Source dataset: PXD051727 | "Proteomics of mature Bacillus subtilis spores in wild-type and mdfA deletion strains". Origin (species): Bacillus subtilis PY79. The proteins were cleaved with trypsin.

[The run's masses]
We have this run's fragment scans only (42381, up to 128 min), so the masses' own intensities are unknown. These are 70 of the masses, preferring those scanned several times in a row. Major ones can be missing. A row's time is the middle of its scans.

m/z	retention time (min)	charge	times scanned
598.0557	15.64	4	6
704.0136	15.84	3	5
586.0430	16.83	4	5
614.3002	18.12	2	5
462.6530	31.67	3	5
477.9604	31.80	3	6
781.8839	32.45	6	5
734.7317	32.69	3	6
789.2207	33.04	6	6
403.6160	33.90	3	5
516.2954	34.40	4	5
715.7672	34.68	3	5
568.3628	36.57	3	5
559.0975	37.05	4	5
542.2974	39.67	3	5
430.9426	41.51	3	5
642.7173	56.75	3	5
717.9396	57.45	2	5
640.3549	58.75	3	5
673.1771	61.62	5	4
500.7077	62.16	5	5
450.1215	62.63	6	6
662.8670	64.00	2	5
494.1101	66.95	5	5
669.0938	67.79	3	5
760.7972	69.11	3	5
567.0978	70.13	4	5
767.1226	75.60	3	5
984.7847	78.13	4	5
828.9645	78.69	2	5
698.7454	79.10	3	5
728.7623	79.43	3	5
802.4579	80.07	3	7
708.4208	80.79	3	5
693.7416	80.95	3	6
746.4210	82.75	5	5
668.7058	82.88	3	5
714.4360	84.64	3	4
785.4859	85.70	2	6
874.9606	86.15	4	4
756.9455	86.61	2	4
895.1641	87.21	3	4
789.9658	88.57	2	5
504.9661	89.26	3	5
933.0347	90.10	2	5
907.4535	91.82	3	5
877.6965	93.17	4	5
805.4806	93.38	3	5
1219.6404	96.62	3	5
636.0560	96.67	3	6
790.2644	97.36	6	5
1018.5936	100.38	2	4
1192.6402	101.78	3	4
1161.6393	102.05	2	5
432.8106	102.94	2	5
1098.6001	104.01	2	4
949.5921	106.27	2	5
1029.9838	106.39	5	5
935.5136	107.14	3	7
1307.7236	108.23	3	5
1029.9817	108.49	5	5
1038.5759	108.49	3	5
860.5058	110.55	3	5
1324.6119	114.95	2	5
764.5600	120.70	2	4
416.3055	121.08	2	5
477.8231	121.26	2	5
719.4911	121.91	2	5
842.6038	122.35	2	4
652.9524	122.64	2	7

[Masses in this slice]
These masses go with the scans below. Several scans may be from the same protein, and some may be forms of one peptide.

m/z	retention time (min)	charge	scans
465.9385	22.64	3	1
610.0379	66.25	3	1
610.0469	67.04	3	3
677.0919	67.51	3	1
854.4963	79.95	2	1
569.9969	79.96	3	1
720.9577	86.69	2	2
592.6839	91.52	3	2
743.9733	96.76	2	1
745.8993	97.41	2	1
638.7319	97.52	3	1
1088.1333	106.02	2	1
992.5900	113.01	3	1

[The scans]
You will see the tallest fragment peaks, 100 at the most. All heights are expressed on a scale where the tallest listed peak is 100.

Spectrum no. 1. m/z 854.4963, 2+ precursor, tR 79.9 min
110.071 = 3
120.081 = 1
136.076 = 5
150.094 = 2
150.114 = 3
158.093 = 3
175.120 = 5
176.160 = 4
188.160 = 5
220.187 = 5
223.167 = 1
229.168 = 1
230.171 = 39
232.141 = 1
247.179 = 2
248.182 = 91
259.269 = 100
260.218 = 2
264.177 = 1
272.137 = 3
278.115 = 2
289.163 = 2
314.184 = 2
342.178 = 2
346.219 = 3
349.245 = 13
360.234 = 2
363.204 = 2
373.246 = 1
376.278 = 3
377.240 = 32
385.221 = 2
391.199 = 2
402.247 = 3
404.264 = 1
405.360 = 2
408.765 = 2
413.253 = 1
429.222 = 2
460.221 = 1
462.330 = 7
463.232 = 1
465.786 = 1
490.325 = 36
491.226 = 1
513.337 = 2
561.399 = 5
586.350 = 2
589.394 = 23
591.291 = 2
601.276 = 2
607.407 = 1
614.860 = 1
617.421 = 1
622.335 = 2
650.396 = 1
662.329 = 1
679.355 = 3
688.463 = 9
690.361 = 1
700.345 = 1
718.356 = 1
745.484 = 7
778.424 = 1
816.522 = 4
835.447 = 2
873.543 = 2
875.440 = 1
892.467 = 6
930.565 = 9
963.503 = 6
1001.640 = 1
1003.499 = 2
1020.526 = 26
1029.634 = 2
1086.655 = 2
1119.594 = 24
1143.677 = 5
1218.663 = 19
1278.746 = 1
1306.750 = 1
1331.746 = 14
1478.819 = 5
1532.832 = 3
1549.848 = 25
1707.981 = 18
What each peak is: y1 +R at 175.120, y2 +G at 232.141, y3 +G at 289.163, y4 +I at 402.247, y6 +GY at 622.335, y7 +G at 679.355, y8 +V at 778.424, y9 +G at 835.447, y10 +G at 892.467, y11 +A at 963.503, y12 +G at 1020.526, y13 +V at 1119.594, y14 +V at 1218.663, y15 +L at 1331.746, b1 +(+229.16)-F at 377.240, b2 +L at 490.325, b3 +V at 589.394, b4 +V at 688.463, b5 +G at 745.484, b6 +A at 816.522, b7 +G at 873.543, b8 +G at 930.565, b9 +V at 1029.634, b10 +G at 1086.655, b11 +G at 1143.677, b12 +Y at 1306.750, y1-NH3 at 158.093, y3-NH3 at 272.137, y4-NH3 at 385.221, y7-NH3 at 662.329, y10-NH3 at 875.440, y12-NH3 at 1003.499, a1 at 349.245, a2 at 462.330, a3 at 561.399, a9 at 1001.640, a12 at 1278.746, prec at 1707.981, internal GGY at 278.115, internal GGYI at 391.199, imm F at 120.081, imm Y at 136.076, cleaved tag at 230.171
Best hit: (+229.16)-FLVVGAGGVGGYIGGR [probable, 90%]

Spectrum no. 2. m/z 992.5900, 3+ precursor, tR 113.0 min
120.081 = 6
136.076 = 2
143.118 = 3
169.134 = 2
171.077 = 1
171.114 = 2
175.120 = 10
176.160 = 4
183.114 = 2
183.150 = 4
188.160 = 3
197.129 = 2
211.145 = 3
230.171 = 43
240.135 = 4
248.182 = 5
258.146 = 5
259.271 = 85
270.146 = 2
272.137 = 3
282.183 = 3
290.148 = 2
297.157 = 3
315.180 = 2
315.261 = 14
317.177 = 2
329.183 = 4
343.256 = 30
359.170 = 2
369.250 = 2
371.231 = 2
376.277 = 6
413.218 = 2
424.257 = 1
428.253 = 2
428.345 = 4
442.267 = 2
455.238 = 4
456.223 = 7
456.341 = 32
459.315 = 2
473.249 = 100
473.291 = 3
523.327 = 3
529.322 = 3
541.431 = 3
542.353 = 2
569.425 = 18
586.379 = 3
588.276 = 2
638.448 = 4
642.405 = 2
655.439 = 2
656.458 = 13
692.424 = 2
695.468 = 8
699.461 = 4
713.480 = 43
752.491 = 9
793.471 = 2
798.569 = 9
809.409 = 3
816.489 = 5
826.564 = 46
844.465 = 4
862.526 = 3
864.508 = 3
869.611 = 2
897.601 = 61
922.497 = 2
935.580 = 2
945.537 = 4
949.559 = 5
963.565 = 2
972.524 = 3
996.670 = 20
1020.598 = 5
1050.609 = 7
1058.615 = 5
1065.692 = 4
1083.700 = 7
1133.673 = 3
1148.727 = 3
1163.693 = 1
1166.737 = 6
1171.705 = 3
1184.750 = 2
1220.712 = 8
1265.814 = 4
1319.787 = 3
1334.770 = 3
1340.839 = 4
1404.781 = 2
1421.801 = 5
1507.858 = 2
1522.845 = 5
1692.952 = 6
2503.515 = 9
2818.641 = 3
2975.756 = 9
What each peak is: y1 +R at 175.120, y4 +PSN at 473.249, y5 +D at 588.276, y6 +K(+229.16) at 945.537, y7 +L at 1058.615, y8 +L at 1171.705, y9 +Y at 1334.770, y10 +S at 1421.801, y11 +T at 1522.845, y13 +GI at 1692.952, b1 +(+229.16)-L at 343.256, b2 +L at 456.341, b3 +L at 569.425, b4 +S at 656.458, b5 +G at 713.480, b6 +L at 826.564, b7 +A at 897.601, b8 +V at 996.670, b9 +S at 1083.700, b10 +T at 1184.750, b12 +VG at 1340.839, b20 at 2503.515, y2-NH3 at 272.137, y3-NH3 at 359.170, y4-H2O at 455.238, y4-NH3 at 456.223, y10-NH3 at 1404.781, b4-H2O at 638.448, b5-H2O at 695.468, b9-H2O at 1065.692, b10-H2O at 1166.737, b11-H2O at 1265.814, a1 at 315.261, a2 at 428.345, a3 at 541.431, a6 at 798.569, a7 at 869.611, prec at 2975.756, internal GL-CO at 143.118, internal GL at 171.114, internal LSG-H2O at 240.135, internal LSG at 258.146, internal SGLA at 329.183, internal LLSG at 371.231, internal K(+229.16)D at 473.291, internal LK(+229.16)D at 586.379, internal LLK(+229.16)D at 699.461, imm Y at 136.076, cleaved tag at 230.171
Best hit: (+229.16)-LLLSGLAVSTVGITSYLLK(+229.16)DPSNR [secure, 99%]

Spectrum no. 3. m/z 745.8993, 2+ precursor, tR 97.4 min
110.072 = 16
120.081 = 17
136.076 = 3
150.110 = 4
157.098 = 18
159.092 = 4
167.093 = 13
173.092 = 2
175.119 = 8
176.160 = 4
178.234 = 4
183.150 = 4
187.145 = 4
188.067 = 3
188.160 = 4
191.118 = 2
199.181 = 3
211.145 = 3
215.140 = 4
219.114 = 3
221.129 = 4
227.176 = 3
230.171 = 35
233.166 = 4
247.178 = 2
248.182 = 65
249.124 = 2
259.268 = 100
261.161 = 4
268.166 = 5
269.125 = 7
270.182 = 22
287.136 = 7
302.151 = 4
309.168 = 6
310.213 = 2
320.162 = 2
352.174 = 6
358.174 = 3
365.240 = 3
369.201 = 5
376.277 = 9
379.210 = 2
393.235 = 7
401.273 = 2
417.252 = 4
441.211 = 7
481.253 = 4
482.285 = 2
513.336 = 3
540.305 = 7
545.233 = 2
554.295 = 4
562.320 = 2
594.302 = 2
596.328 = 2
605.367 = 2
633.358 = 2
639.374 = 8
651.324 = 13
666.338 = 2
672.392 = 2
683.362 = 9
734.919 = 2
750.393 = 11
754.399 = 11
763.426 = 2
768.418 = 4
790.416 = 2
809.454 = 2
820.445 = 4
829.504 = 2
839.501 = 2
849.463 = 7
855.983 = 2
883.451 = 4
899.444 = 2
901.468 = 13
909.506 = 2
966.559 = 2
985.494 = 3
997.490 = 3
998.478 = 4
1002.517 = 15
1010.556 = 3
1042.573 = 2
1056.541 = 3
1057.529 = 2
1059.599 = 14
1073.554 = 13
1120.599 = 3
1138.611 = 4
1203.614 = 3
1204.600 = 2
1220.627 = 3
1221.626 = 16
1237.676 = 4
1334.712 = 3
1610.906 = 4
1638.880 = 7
What each peak is: no ion series assigned
Best hit: no reliable match

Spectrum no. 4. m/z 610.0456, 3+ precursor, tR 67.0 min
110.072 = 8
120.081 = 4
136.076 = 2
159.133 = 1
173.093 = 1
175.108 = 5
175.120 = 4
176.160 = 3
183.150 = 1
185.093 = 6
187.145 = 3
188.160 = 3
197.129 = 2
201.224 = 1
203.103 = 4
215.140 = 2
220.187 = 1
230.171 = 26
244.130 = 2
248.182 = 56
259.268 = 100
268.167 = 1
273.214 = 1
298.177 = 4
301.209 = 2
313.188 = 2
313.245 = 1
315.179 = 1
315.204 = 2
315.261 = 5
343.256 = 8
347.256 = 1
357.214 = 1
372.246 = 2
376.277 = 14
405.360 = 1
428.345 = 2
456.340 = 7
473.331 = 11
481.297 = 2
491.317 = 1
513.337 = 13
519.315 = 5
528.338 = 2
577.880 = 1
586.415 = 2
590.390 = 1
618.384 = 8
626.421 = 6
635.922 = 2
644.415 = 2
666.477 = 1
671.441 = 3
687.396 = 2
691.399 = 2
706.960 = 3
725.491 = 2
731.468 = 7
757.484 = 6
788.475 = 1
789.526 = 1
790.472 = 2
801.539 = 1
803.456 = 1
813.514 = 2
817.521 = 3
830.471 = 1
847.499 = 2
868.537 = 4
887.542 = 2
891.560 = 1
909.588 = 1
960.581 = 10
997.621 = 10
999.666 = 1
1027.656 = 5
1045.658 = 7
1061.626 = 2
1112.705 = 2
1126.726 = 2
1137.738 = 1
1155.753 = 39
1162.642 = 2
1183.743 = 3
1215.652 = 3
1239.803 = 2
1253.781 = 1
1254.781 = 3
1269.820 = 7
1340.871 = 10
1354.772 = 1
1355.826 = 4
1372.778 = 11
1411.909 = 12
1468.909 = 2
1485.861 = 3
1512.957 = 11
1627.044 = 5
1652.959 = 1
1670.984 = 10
What each peak is: y1 +R at 175.120, y6 at 790.472, y7 +G at 847.499, y8 +L at 960.581, y10 +SD at 1162.642, y12 +PL at 1372.778, y13 +L at 1485.861, b1 +(+229.16)-L at 343.256, b2 +L at 456.340, b4 +PL at 666.477, b6 +SD at 868.537, y4-NH3²⁺ at 315.204, y7-NH3 at 830.471, y12-H2O at 1354.772, a1 at 315.261, a2 at 428.345, cleaved tag at 230.171
Best hit: (+229.16)-LLPLSDLGSGGGK(+229.16)R [probable, 90%]

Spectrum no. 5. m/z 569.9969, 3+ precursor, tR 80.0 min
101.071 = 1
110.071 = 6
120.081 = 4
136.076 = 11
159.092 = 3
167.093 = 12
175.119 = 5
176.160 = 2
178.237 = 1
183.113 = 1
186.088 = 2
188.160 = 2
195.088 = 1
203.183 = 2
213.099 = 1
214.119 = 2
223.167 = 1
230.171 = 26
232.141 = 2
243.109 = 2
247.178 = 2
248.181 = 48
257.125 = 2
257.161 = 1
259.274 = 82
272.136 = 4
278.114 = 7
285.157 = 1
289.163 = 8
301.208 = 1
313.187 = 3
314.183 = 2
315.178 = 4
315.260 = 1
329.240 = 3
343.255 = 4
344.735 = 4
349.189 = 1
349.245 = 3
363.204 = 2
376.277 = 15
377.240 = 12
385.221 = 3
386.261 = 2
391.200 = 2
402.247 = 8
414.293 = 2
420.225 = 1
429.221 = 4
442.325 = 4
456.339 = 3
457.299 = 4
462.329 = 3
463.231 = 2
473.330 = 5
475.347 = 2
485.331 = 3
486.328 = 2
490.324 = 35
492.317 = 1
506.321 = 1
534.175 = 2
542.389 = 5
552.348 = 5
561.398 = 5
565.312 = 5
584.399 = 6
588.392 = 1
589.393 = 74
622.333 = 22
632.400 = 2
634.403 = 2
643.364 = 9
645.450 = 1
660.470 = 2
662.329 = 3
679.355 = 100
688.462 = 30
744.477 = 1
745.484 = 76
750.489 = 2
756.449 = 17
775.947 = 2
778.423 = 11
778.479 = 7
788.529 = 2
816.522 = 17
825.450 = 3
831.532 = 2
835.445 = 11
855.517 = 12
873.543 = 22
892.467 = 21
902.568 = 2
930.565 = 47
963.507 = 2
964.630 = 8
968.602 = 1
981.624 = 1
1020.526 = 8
The same neutral mass as scan 1, at another charge and at about the same time. The peaks in common include that scan's y4, y6, y7, y8, y9, y10, y11 and y12.
What each peak is: y1 +R at 175.119, y2 +G at 232.141, y3 +G at 289.163, y4 +I at 402.247, y5 +Y at 565.312, y6 +G at 622.333, y7 +G at 679.355, y8 +V at 778.423, y9 +G at 835.445, y10 +G at 892.467, y11 +A at 963.507, y12 +G at 1020.526, b1 +(+229.16)-F at 377.240, b2 +L at 490.324, b3 +V at 589.393, b4 +V at 688.462, b5 +G at 745.484, b6 +A at 816.522, b7 +G at 873.543, b8 +G at 930.565, y3-NH3 at 272.136, y4-NH3 at 385.221, y7-NH3 at 662.329, a1 at 349.245, a2 at 462.329, a3 at 561.398, a4 at 660.470, a6 at 788.529, a8 at 902.568, internal GAG at 186.088, internal GGV at 214.119, internal GAGG at 243.109, internal GGY at 278.114, internal VGAG at 285.157, internal GGYI at 391.200, imm F at 120.081, imm Y at 136.076, cleaved tag at 230.171
Best hit: (+229.16)-FLVVGAGGVGGYIGGR [secure, 99%]

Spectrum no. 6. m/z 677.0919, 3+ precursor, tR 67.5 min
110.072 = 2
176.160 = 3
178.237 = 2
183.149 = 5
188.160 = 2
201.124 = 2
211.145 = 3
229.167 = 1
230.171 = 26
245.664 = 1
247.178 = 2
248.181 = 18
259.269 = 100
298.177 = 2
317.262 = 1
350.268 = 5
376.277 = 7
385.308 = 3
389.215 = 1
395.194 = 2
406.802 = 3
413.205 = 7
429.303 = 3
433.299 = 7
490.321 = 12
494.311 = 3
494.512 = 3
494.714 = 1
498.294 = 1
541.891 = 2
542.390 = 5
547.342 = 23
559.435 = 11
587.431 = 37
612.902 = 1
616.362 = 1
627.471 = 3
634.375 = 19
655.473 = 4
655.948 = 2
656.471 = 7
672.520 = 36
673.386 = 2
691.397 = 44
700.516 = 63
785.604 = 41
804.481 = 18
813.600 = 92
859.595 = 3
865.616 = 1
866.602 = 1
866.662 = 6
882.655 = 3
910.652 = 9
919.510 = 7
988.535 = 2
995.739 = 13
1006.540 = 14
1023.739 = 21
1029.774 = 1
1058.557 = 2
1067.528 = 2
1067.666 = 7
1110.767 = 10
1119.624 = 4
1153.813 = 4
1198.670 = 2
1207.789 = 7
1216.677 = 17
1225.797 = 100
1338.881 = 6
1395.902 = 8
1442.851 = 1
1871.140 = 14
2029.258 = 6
What each peak is: y1 +K(+229.16) at 376.277, y2 +G at 433.299, y3 +G at 490.321, y3²⁺ at 245.664, y4 +G at 547.342, y5 +S at 634.375, y6 +G at 691.397, y7 +L at 804.481, y8 +D at 919.510, y9 +S at 1006.540, y10 +L at 1119.624, y11 +P at 1216.677, y13 +LL at 1442.851, b1 +(+229.16)-K(+229.16) at 587.431, b2 +L at 700.516, b3 +L at 813.600, b4 +P at 910.652, b5 +L at 1023.739, b6 +S at 1110.767, b7 +D at 1225.797, b8 +L at 1338.881, b9 +G at 1395.902, y5-H2O at 616.362, y6-H2O at 673.386, y9-H2O at 988.535, y11-H2O at 1198.670, b7-H2O at 1207.789, a1 at 559.435, a2 at 672.520, a3 at 785.604, a4 at 882.655, a5 at 995.739, prec at 2029.258, internal LP-CO at 183.149, internal LS at 201.124, internal LP at 211.145, internal PLS at 298.177, internal PLSD at 413.205, cleaved tag at 230.171
Best hit: (+229.16)-K(+229.16)LLPLSDLGSGGGK(+229.16) [secure, 99%]

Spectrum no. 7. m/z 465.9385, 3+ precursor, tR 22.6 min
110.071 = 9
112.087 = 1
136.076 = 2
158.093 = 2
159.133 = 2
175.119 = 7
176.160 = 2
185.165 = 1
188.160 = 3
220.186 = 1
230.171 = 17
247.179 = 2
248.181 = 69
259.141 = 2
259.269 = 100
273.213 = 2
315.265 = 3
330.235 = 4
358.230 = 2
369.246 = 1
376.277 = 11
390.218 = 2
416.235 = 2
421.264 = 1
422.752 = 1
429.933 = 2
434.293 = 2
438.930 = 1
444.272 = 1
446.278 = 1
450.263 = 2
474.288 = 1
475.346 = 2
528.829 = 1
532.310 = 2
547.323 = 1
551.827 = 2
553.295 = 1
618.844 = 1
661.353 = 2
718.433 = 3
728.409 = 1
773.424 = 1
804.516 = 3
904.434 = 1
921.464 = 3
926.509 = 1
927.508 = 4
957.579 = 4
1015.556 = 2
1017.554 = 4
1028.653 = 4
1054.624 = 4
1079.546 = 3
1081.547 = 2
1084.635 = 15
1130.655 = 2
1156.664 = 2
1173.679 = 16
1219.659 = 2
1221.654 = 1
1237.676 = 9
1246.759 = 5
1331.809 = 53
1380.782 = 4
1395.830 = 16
What each peak is: y1 +K(+229.16) at 376.277, y2 +V at 475.346, y4 +EN at 718.433, b5 at 921.464, b2-NH3 at 532.310, b3-NH3 at 661.353, b5-NH3 at 904.434, imm R-NH3 at 112.087, imm Y at 136.076, cleaved tag at 230.171
Best hit: (+229.16)-RYEENVK(+229.16) [probable, 90%]

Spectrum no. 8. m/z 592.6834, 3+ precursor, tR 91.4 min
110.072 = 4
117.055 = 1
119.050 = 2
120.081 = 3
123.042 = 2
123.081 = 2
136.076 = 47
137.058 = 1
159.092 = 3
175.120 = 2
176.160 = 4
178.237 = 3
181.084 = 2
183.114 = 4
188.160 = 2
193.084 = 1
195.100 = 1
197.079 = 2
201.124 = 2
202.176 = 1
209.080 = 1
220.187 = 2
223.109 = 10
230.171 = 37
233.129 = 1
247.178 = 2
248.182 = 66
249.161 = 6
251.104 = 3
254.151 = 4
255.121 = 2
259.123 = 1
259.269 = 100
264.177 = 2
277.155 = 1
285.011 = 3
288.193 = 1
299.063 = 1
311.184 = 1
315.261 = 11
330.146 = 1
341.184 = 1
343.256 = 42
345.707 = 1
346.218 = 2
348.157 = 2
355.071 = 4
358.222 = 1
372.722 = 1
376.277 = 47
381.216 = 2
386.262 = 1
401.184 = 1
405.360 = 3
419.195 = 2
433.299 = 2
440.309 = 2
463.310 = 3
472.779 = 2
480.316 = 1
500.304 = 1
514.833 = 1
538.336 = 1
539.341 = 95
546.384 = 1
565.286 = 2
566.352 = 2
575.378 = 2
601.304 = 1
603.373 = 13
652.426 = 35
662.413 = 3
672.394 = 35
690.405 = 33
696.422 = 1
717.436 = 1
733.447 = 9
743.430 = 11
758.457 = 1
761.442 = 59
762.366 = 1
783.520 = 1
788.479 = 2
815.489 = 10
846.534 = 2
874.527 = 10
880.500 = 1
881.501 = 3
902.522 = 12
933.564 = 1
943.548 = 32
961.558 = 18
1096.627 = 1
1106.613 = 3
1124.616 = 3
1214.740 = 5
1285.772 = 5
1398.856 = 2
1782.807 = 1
What each peak is: y1 +K(+229.16) at 376.277, y2 +Y at 539.341, y3 +L at 652.426, y4 +Y at 815.489, y5 +S at 902.522, b1 +(+229.16)-I at 343.256, b2 +P at 440.309, b3 +Y at 603.373, b4 +S at 690.405, b5 +A at 761.442, b6 +L at 874.527, b7 +S at 961.558, b8 +Y at 1124.616, b4-H2O at 672.394, b5-H2O at 743.430, b7-H2O at 943.548, b8-H2O at 1106.613, a1 at 315.261, a3 at 575.378, a4 at 662.413, a5 at 733.447, a6 at 846.534, a7 at 933.564, a8 at 1096.627, internal LS-H2O at 183.114, internal LS at 201.124, internal YS-CO at 223.109, internal YL-CO at 249.161, internal YS at 251.104, internal YL at 277.155, internal PYS-H2O at 330.146, internal PYS at 348.157, internal PYSA at 419.195, imm Y at 136.076, cleaved tag at 230.171
Best hit: (+229.16)-IPYSALSYLYK(+229.16) [secure, 99%]

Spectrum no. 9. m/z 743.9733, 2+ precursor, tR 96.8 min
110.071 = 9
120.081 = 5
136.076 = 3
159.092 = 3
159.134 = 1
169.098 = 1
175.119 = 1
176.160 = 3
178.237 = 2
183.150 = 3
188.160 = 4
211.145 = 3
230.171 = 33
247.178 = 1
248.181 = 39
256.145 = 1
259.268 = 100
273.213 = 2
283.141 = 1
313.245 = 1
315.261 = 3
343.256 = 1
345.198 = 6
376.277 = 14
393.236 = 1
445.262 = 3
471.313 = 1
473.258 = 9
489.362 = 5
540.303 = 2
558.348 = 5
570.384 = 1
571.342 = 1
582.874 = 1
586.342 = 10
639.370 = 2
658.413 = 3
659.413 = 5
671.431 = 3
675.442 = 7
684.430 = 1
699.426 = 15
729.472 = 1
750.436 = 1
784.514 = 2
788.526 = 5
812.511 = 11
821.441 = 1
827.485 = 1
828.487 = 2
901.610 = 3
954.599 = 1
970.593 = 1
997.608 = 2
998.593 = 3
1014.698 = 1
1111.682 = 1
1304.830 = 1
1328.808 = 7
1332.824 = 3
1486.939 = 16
What each peak is: y1 +K(+229.16) at 376.277, y2 +L at 489.362, y3 +W at 675.442, y4 +L at 788.526, y5 +L at 901.610, y6 +L at 1014.698, b1 +(+229.16)-D at 345.198, b2 +Q at 473.258, b3 +L at 586.342, b4 +L at 699.426, b5 +L at 812.511, b6 +W at 998.593, b7 +L at 1111.682, y3-NH3 at 658.413, a2 at 445.262, a3 at 558.348, a4 at 671.431, a5 at 784.514, a6 at 970.593, prec at 1486.939, imm W at 159.092, cleaved tag at 230.171
Best hit: (+229.16)-DQLLLWLK(+229.16) [secure, 99%]

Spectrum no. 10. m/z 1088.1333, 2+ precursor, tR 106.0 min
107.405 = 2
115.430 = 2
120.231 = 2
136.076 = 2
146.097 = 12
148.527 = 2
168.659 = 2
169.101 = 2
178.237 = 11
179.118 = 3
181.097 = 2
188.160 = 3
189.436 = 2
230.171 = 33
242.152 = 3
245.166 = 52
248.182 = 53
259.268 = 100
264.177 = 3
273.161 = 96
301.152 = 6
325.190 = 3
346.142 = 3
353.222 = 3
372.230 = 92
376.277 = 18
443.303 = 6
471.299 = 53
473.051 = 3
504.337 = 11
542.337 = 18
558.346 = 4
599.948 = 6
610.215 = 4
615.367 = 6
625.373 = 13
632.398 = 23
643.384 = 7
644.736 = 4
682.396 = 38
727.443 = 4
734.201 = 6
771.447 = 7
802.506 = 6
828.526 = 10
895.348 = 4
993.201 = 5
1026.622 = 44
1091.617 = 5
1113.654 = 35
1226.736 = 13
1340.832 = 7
What each peak is: no ion series assigned
Best hit: not identified

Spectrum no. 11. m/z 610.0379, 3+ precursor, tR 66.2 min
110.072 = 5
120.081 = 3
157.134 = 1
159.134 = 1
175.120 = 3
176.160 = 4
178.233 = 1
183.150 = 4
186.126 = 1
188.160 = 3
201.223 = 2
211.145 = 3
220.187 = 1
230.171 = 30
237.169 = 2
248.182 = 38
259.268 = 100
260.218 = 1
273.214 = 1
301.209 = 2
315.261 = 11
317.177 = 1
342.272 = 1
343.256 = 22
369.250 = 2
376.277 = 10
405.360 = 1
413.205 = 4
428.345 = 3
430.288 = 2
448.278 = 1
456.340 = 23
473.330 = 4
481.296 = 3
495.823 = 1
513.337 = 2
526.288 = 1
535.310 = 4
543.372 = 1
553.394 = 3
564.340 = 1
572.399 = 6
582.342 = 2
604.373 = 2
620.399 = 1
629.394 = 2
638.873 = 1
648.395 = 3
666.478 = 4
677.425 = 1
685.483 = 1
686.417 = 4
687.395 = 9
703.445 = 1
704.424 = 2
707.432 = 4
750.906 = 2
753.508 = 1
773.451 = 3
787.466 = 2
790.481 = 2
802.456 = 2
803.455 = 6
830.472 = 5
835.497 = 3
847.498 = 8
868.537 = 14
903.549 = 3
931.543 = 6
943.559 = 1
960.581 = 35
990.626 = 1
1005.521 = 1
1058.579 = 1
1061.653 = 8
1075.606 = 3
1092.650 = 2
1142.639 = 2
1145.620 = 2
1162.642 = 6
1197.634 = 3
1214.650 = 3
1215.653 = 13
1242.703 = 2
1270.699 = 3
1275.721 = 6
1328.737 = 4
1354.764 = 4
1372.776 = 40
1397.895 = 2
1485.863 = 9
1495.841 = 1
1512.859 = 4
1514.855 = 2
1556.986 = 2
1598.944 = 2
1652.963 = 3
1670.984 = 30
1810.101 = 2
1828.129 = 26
Same precursor as scan 4. The peaks in common include scan 4's b6, y1, y6, y7, y8, y10, y12 and y13.
What each peak is: y1 +R at 175.120, y5 at 703.445, y6 +S at 790.481, y7 +G at 847.498, y8 +L at 960.581, y9 +D at 1075.606, y10 +S at 1162.642, y11 +L at 1275.721, y12 +P at 1372.776, y13 +L at 1485.863, b1 +(+229.16)-L at 343.256, b2 +L at 456.340, b3 +P at 553.394, b4 +L at 666.478, b5 +S at 753.508, b6 +D at 868.537, y4-NH3 at 629.394, y5-NH3 at 686.417, y6-NH3 at 773.451, y7-NH3 at 830.472, y8-NH3 at 943.559, y9-NH3 at 1058.579, y10-NH3 at 1145.620, y12-H2O at 1354.764, a1 at 315.261, a2 at 428.345, internal PLSD at 413.205, internal PLSDL at 526.288, cleaved tag at 230.171
Best hit: (+229.16)-LLPLSDLGSGGGK(+229.16)R [secure, 99%]

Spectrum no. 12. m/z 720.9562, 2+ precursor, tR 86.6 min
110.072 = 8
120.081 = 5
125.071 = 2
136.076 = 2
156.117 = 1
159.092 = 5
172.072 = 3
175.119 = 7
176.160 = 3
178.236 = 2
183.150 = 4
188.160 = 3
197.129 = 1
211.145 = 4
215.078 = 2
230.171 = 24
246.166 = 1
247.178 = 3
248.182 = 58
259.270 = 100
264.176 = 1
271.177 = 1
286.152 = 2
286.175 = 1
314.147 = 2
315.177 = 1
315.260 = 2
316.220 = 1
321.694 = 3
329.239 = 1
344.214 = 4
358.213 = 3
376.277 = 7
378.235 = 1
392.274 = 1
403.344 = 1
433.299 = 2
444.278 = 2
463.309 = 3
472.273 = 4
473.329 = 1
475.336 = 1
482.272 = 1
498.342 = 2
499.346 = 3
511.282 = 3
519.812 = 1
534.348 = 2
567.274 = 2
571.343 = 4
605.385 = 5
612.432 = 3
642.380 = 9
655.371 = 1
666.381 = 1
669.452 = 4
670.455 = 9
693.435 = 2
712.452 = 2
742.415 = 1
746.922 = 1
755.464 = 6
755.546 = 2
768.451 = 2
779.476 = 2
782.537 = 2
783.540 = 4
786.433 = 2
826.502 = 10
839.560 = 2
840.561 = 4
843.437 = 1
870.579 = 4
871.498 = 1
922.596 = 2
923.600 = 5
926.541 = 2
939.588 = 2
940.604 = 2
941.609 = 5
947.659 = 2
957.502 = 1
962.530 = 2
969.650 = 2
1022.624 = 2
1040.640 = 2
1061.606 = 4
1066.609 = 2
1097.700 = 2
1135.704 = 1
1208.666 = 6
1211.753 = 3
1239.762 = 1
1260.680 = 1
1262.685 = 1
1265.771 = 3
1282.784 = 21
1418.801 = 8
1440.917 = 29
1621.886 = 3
What each peak is: y1 +R at 175.119, y8 at 870.579, y9 +V at 969.650, y10 +Q at 1097.700, b1 +(+229.16)-N at 344.214, b2 +Q at 472.273, b3 +V at 571.343, b4 +A at 642.380, b5 +I at 755.464, b6 +A at 826.502, b7 +L at 939.588, b8 +T at 1040.640, y2-NH3 at 271.177, b8-H2O at 1022.624, b9-H2O at 1135.704, a1 at 316.220, a2 at 444.278, prec-NH3²⁺ at 712.452, prec at 1440.917, cleaved tag at 230.171
Best hit: (+229.16)-NQVAIALTLLR [probable, 90%]

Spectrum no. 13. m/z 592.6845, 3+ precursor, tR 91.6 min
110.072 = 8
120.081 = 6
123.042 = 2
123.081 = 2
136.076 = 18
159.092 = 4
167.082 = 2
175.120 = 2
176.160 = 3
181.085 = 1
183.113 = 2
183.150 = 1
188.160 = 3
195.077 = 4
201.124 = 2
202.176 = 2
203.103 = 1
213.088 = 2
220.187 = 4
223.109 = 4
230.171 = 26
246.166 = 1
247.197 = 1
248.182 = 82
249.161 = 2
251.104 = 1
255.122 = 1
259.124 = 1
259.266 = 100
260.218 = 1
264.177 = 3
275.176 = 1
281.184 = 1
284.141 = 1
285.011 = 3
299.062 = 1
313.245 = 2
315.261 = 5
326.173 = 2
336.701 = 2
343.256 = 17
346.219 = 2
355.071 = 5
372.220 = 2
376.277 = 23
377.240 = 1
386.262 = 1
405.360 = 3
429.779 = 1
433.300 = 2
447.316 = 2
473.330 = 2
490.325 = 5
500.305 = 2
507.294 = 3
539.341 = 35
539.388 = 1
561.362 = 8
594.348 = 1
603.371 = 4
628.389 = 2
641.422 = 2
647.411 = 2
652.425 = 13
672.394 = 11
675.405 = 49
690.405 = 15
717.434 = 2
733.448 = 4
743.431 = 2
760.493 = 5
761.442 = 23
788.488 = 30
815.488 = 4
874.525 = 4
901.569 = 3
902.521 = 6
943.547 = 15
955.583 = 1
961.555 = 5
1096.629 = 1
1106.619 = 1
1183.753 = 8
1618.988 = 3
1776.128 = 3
Same precursor as scan 8 and at about the same time. The peaks in common include that scan's b5, b6, b7, y1, y2, y3, y4 and y5.
What each peak is: y1 +K(+229.16) at 376.277, y2 +Y at 539.341, y3 +L at 652.425, y4 +Y at 815.488, y5 +S at 902.521, b1 +(+229.16)-I at 343.256, b3 +PY at 603.371, b4 +S at 690.405, b5 +A at 761.442, b6 +L at 874.525, b7 +S at 961.555, b4-H2O at 672.394, b5-H2O at 743.431, b7-H2O at 943.547, b8-H2O at 1106.619, a1 at 315.261, a5 at 733.448, imm Y at 136.076, cleaved tag at 230.171
Best hit: (+229.16)-IPYSALSYLYK(+229.16) [secure, 99%]

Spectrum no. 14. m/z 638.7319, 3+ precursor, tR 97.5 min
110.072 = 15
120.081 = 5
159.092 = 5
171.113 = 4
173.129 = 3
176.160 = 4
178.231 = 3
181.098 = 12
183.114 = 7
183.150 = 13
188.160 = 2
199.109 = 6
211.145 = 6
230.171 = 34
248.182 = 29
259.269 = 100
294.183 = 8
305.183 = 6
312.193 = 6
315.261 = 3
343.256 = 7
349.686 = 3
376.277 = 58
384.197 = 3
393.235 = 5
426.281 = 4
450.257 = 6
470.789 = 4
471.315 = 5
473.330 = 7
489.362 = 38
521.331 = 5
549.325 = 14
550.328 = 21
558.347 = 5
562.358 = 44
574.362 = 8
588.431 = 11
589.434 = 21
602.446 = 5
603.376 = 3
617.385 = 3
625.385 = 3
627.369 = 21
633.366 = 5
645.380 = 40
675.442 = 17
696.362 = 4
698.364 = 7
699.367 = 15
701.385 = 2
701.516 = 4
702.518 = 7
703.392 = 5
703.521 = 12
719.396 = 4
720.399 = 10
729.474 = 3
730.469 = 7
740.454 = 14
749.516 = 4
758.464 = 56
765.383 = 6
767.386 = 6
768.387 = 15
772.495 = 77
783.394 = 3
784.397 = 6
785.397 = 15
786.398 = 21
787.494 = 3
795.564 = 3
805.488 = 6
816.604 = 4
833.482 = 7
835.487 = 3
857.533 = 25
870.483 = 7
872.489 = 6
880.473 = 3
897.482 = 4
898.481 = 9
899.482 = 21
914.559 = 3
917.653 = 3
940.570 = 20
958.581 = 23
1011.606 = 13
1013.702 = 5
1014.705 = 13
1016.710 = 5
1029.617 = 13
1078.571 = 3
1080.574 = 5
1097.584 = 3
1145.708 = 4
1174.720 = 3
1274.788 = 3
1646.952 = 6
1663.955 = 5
What each peak is: y1 +K(+229.16) at 376.277, y2 +W at 562.358, y3 +L at 675.442, y4 +P at 772.495, b1 +(+229.16)-I at 343.256, b2 +Q at 471.315, b3 +S at 558.347, b4 +S at 645.380, b5 +I at 758.464, b6 +V at 857.533, b7 +T at 958.581, b8 +A at 1029.617, b4-H2O at 627.369, b5-H2O at 740.454, b7-H2O at 940.570, b8-H2O at 1011.606, a1 at 315.261, a4 at 617.385, a5 at 730.469, imm W at 159.092, cleaved tag at 230.171
Best hit: (+229.16)-IQSSIVTAIPLWK(+229.16) [secure, 99%]

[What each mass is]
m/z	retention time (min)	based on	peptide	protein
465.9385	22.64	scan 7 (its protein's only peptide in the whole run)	(+229.16)-RYEENVK(+229.16)	cmk (rests on one peptide)
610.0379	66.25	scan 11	(+229.16)-LLPLSDLGSGGGK(+229.16)R	atpG
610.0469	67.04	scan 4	(+229.16)-LLPLSDLGSGGGK(+229.16)R	atpG
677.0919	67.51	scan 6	(+229.16)-K(+229.16)LLPLSDLGSGGGK(+229.16)	atpG
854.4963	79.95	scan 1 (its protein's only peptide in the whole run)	(+229.16)-FLVVGAGGVGGYIGGR	ykpB (rests on one peptide)
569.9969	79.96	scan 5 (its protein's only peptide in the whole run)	(+229.16)-FLVVGAGGVGGYIGGR	ykpB (rests on one peptide)
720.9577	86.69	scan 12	(+229.16)-NQVAIALTLLR	yaaN
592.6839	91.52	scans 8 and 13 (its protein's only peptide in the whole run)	(+229.16)-IPYSALSYLYK(+229.16)	ykqA (rests on one peptide)
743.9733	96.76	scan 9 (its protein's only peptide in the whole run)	(+229.16)-DQLLLWLK(+229.16)	nadR (rests on one peptide)
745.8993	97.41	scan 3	not assigned	-
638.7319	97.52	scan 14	(+229.16)-IQSSIVTAIPLWK(+229.16)	yaaN
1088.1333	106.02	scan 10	not assigned	-
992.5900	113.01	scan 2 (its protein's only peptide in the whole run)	(+229.16)-LLLSGLAVSTVGITSYLLK(+229.16)DPSNR	ybyB (rests on one peptide)

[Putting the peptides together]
- Scans 4, 6 and 11: 2 peptides of ATP synthase gamma chain (atpG, P37810). These scans cover residues 187-201 of its 287 residues.
- Scans 12 and 14: 2 peptides of Uncharacterized protein YaaN (yaaN, P37535). These scans cover residues 267-290 of its 386 residues.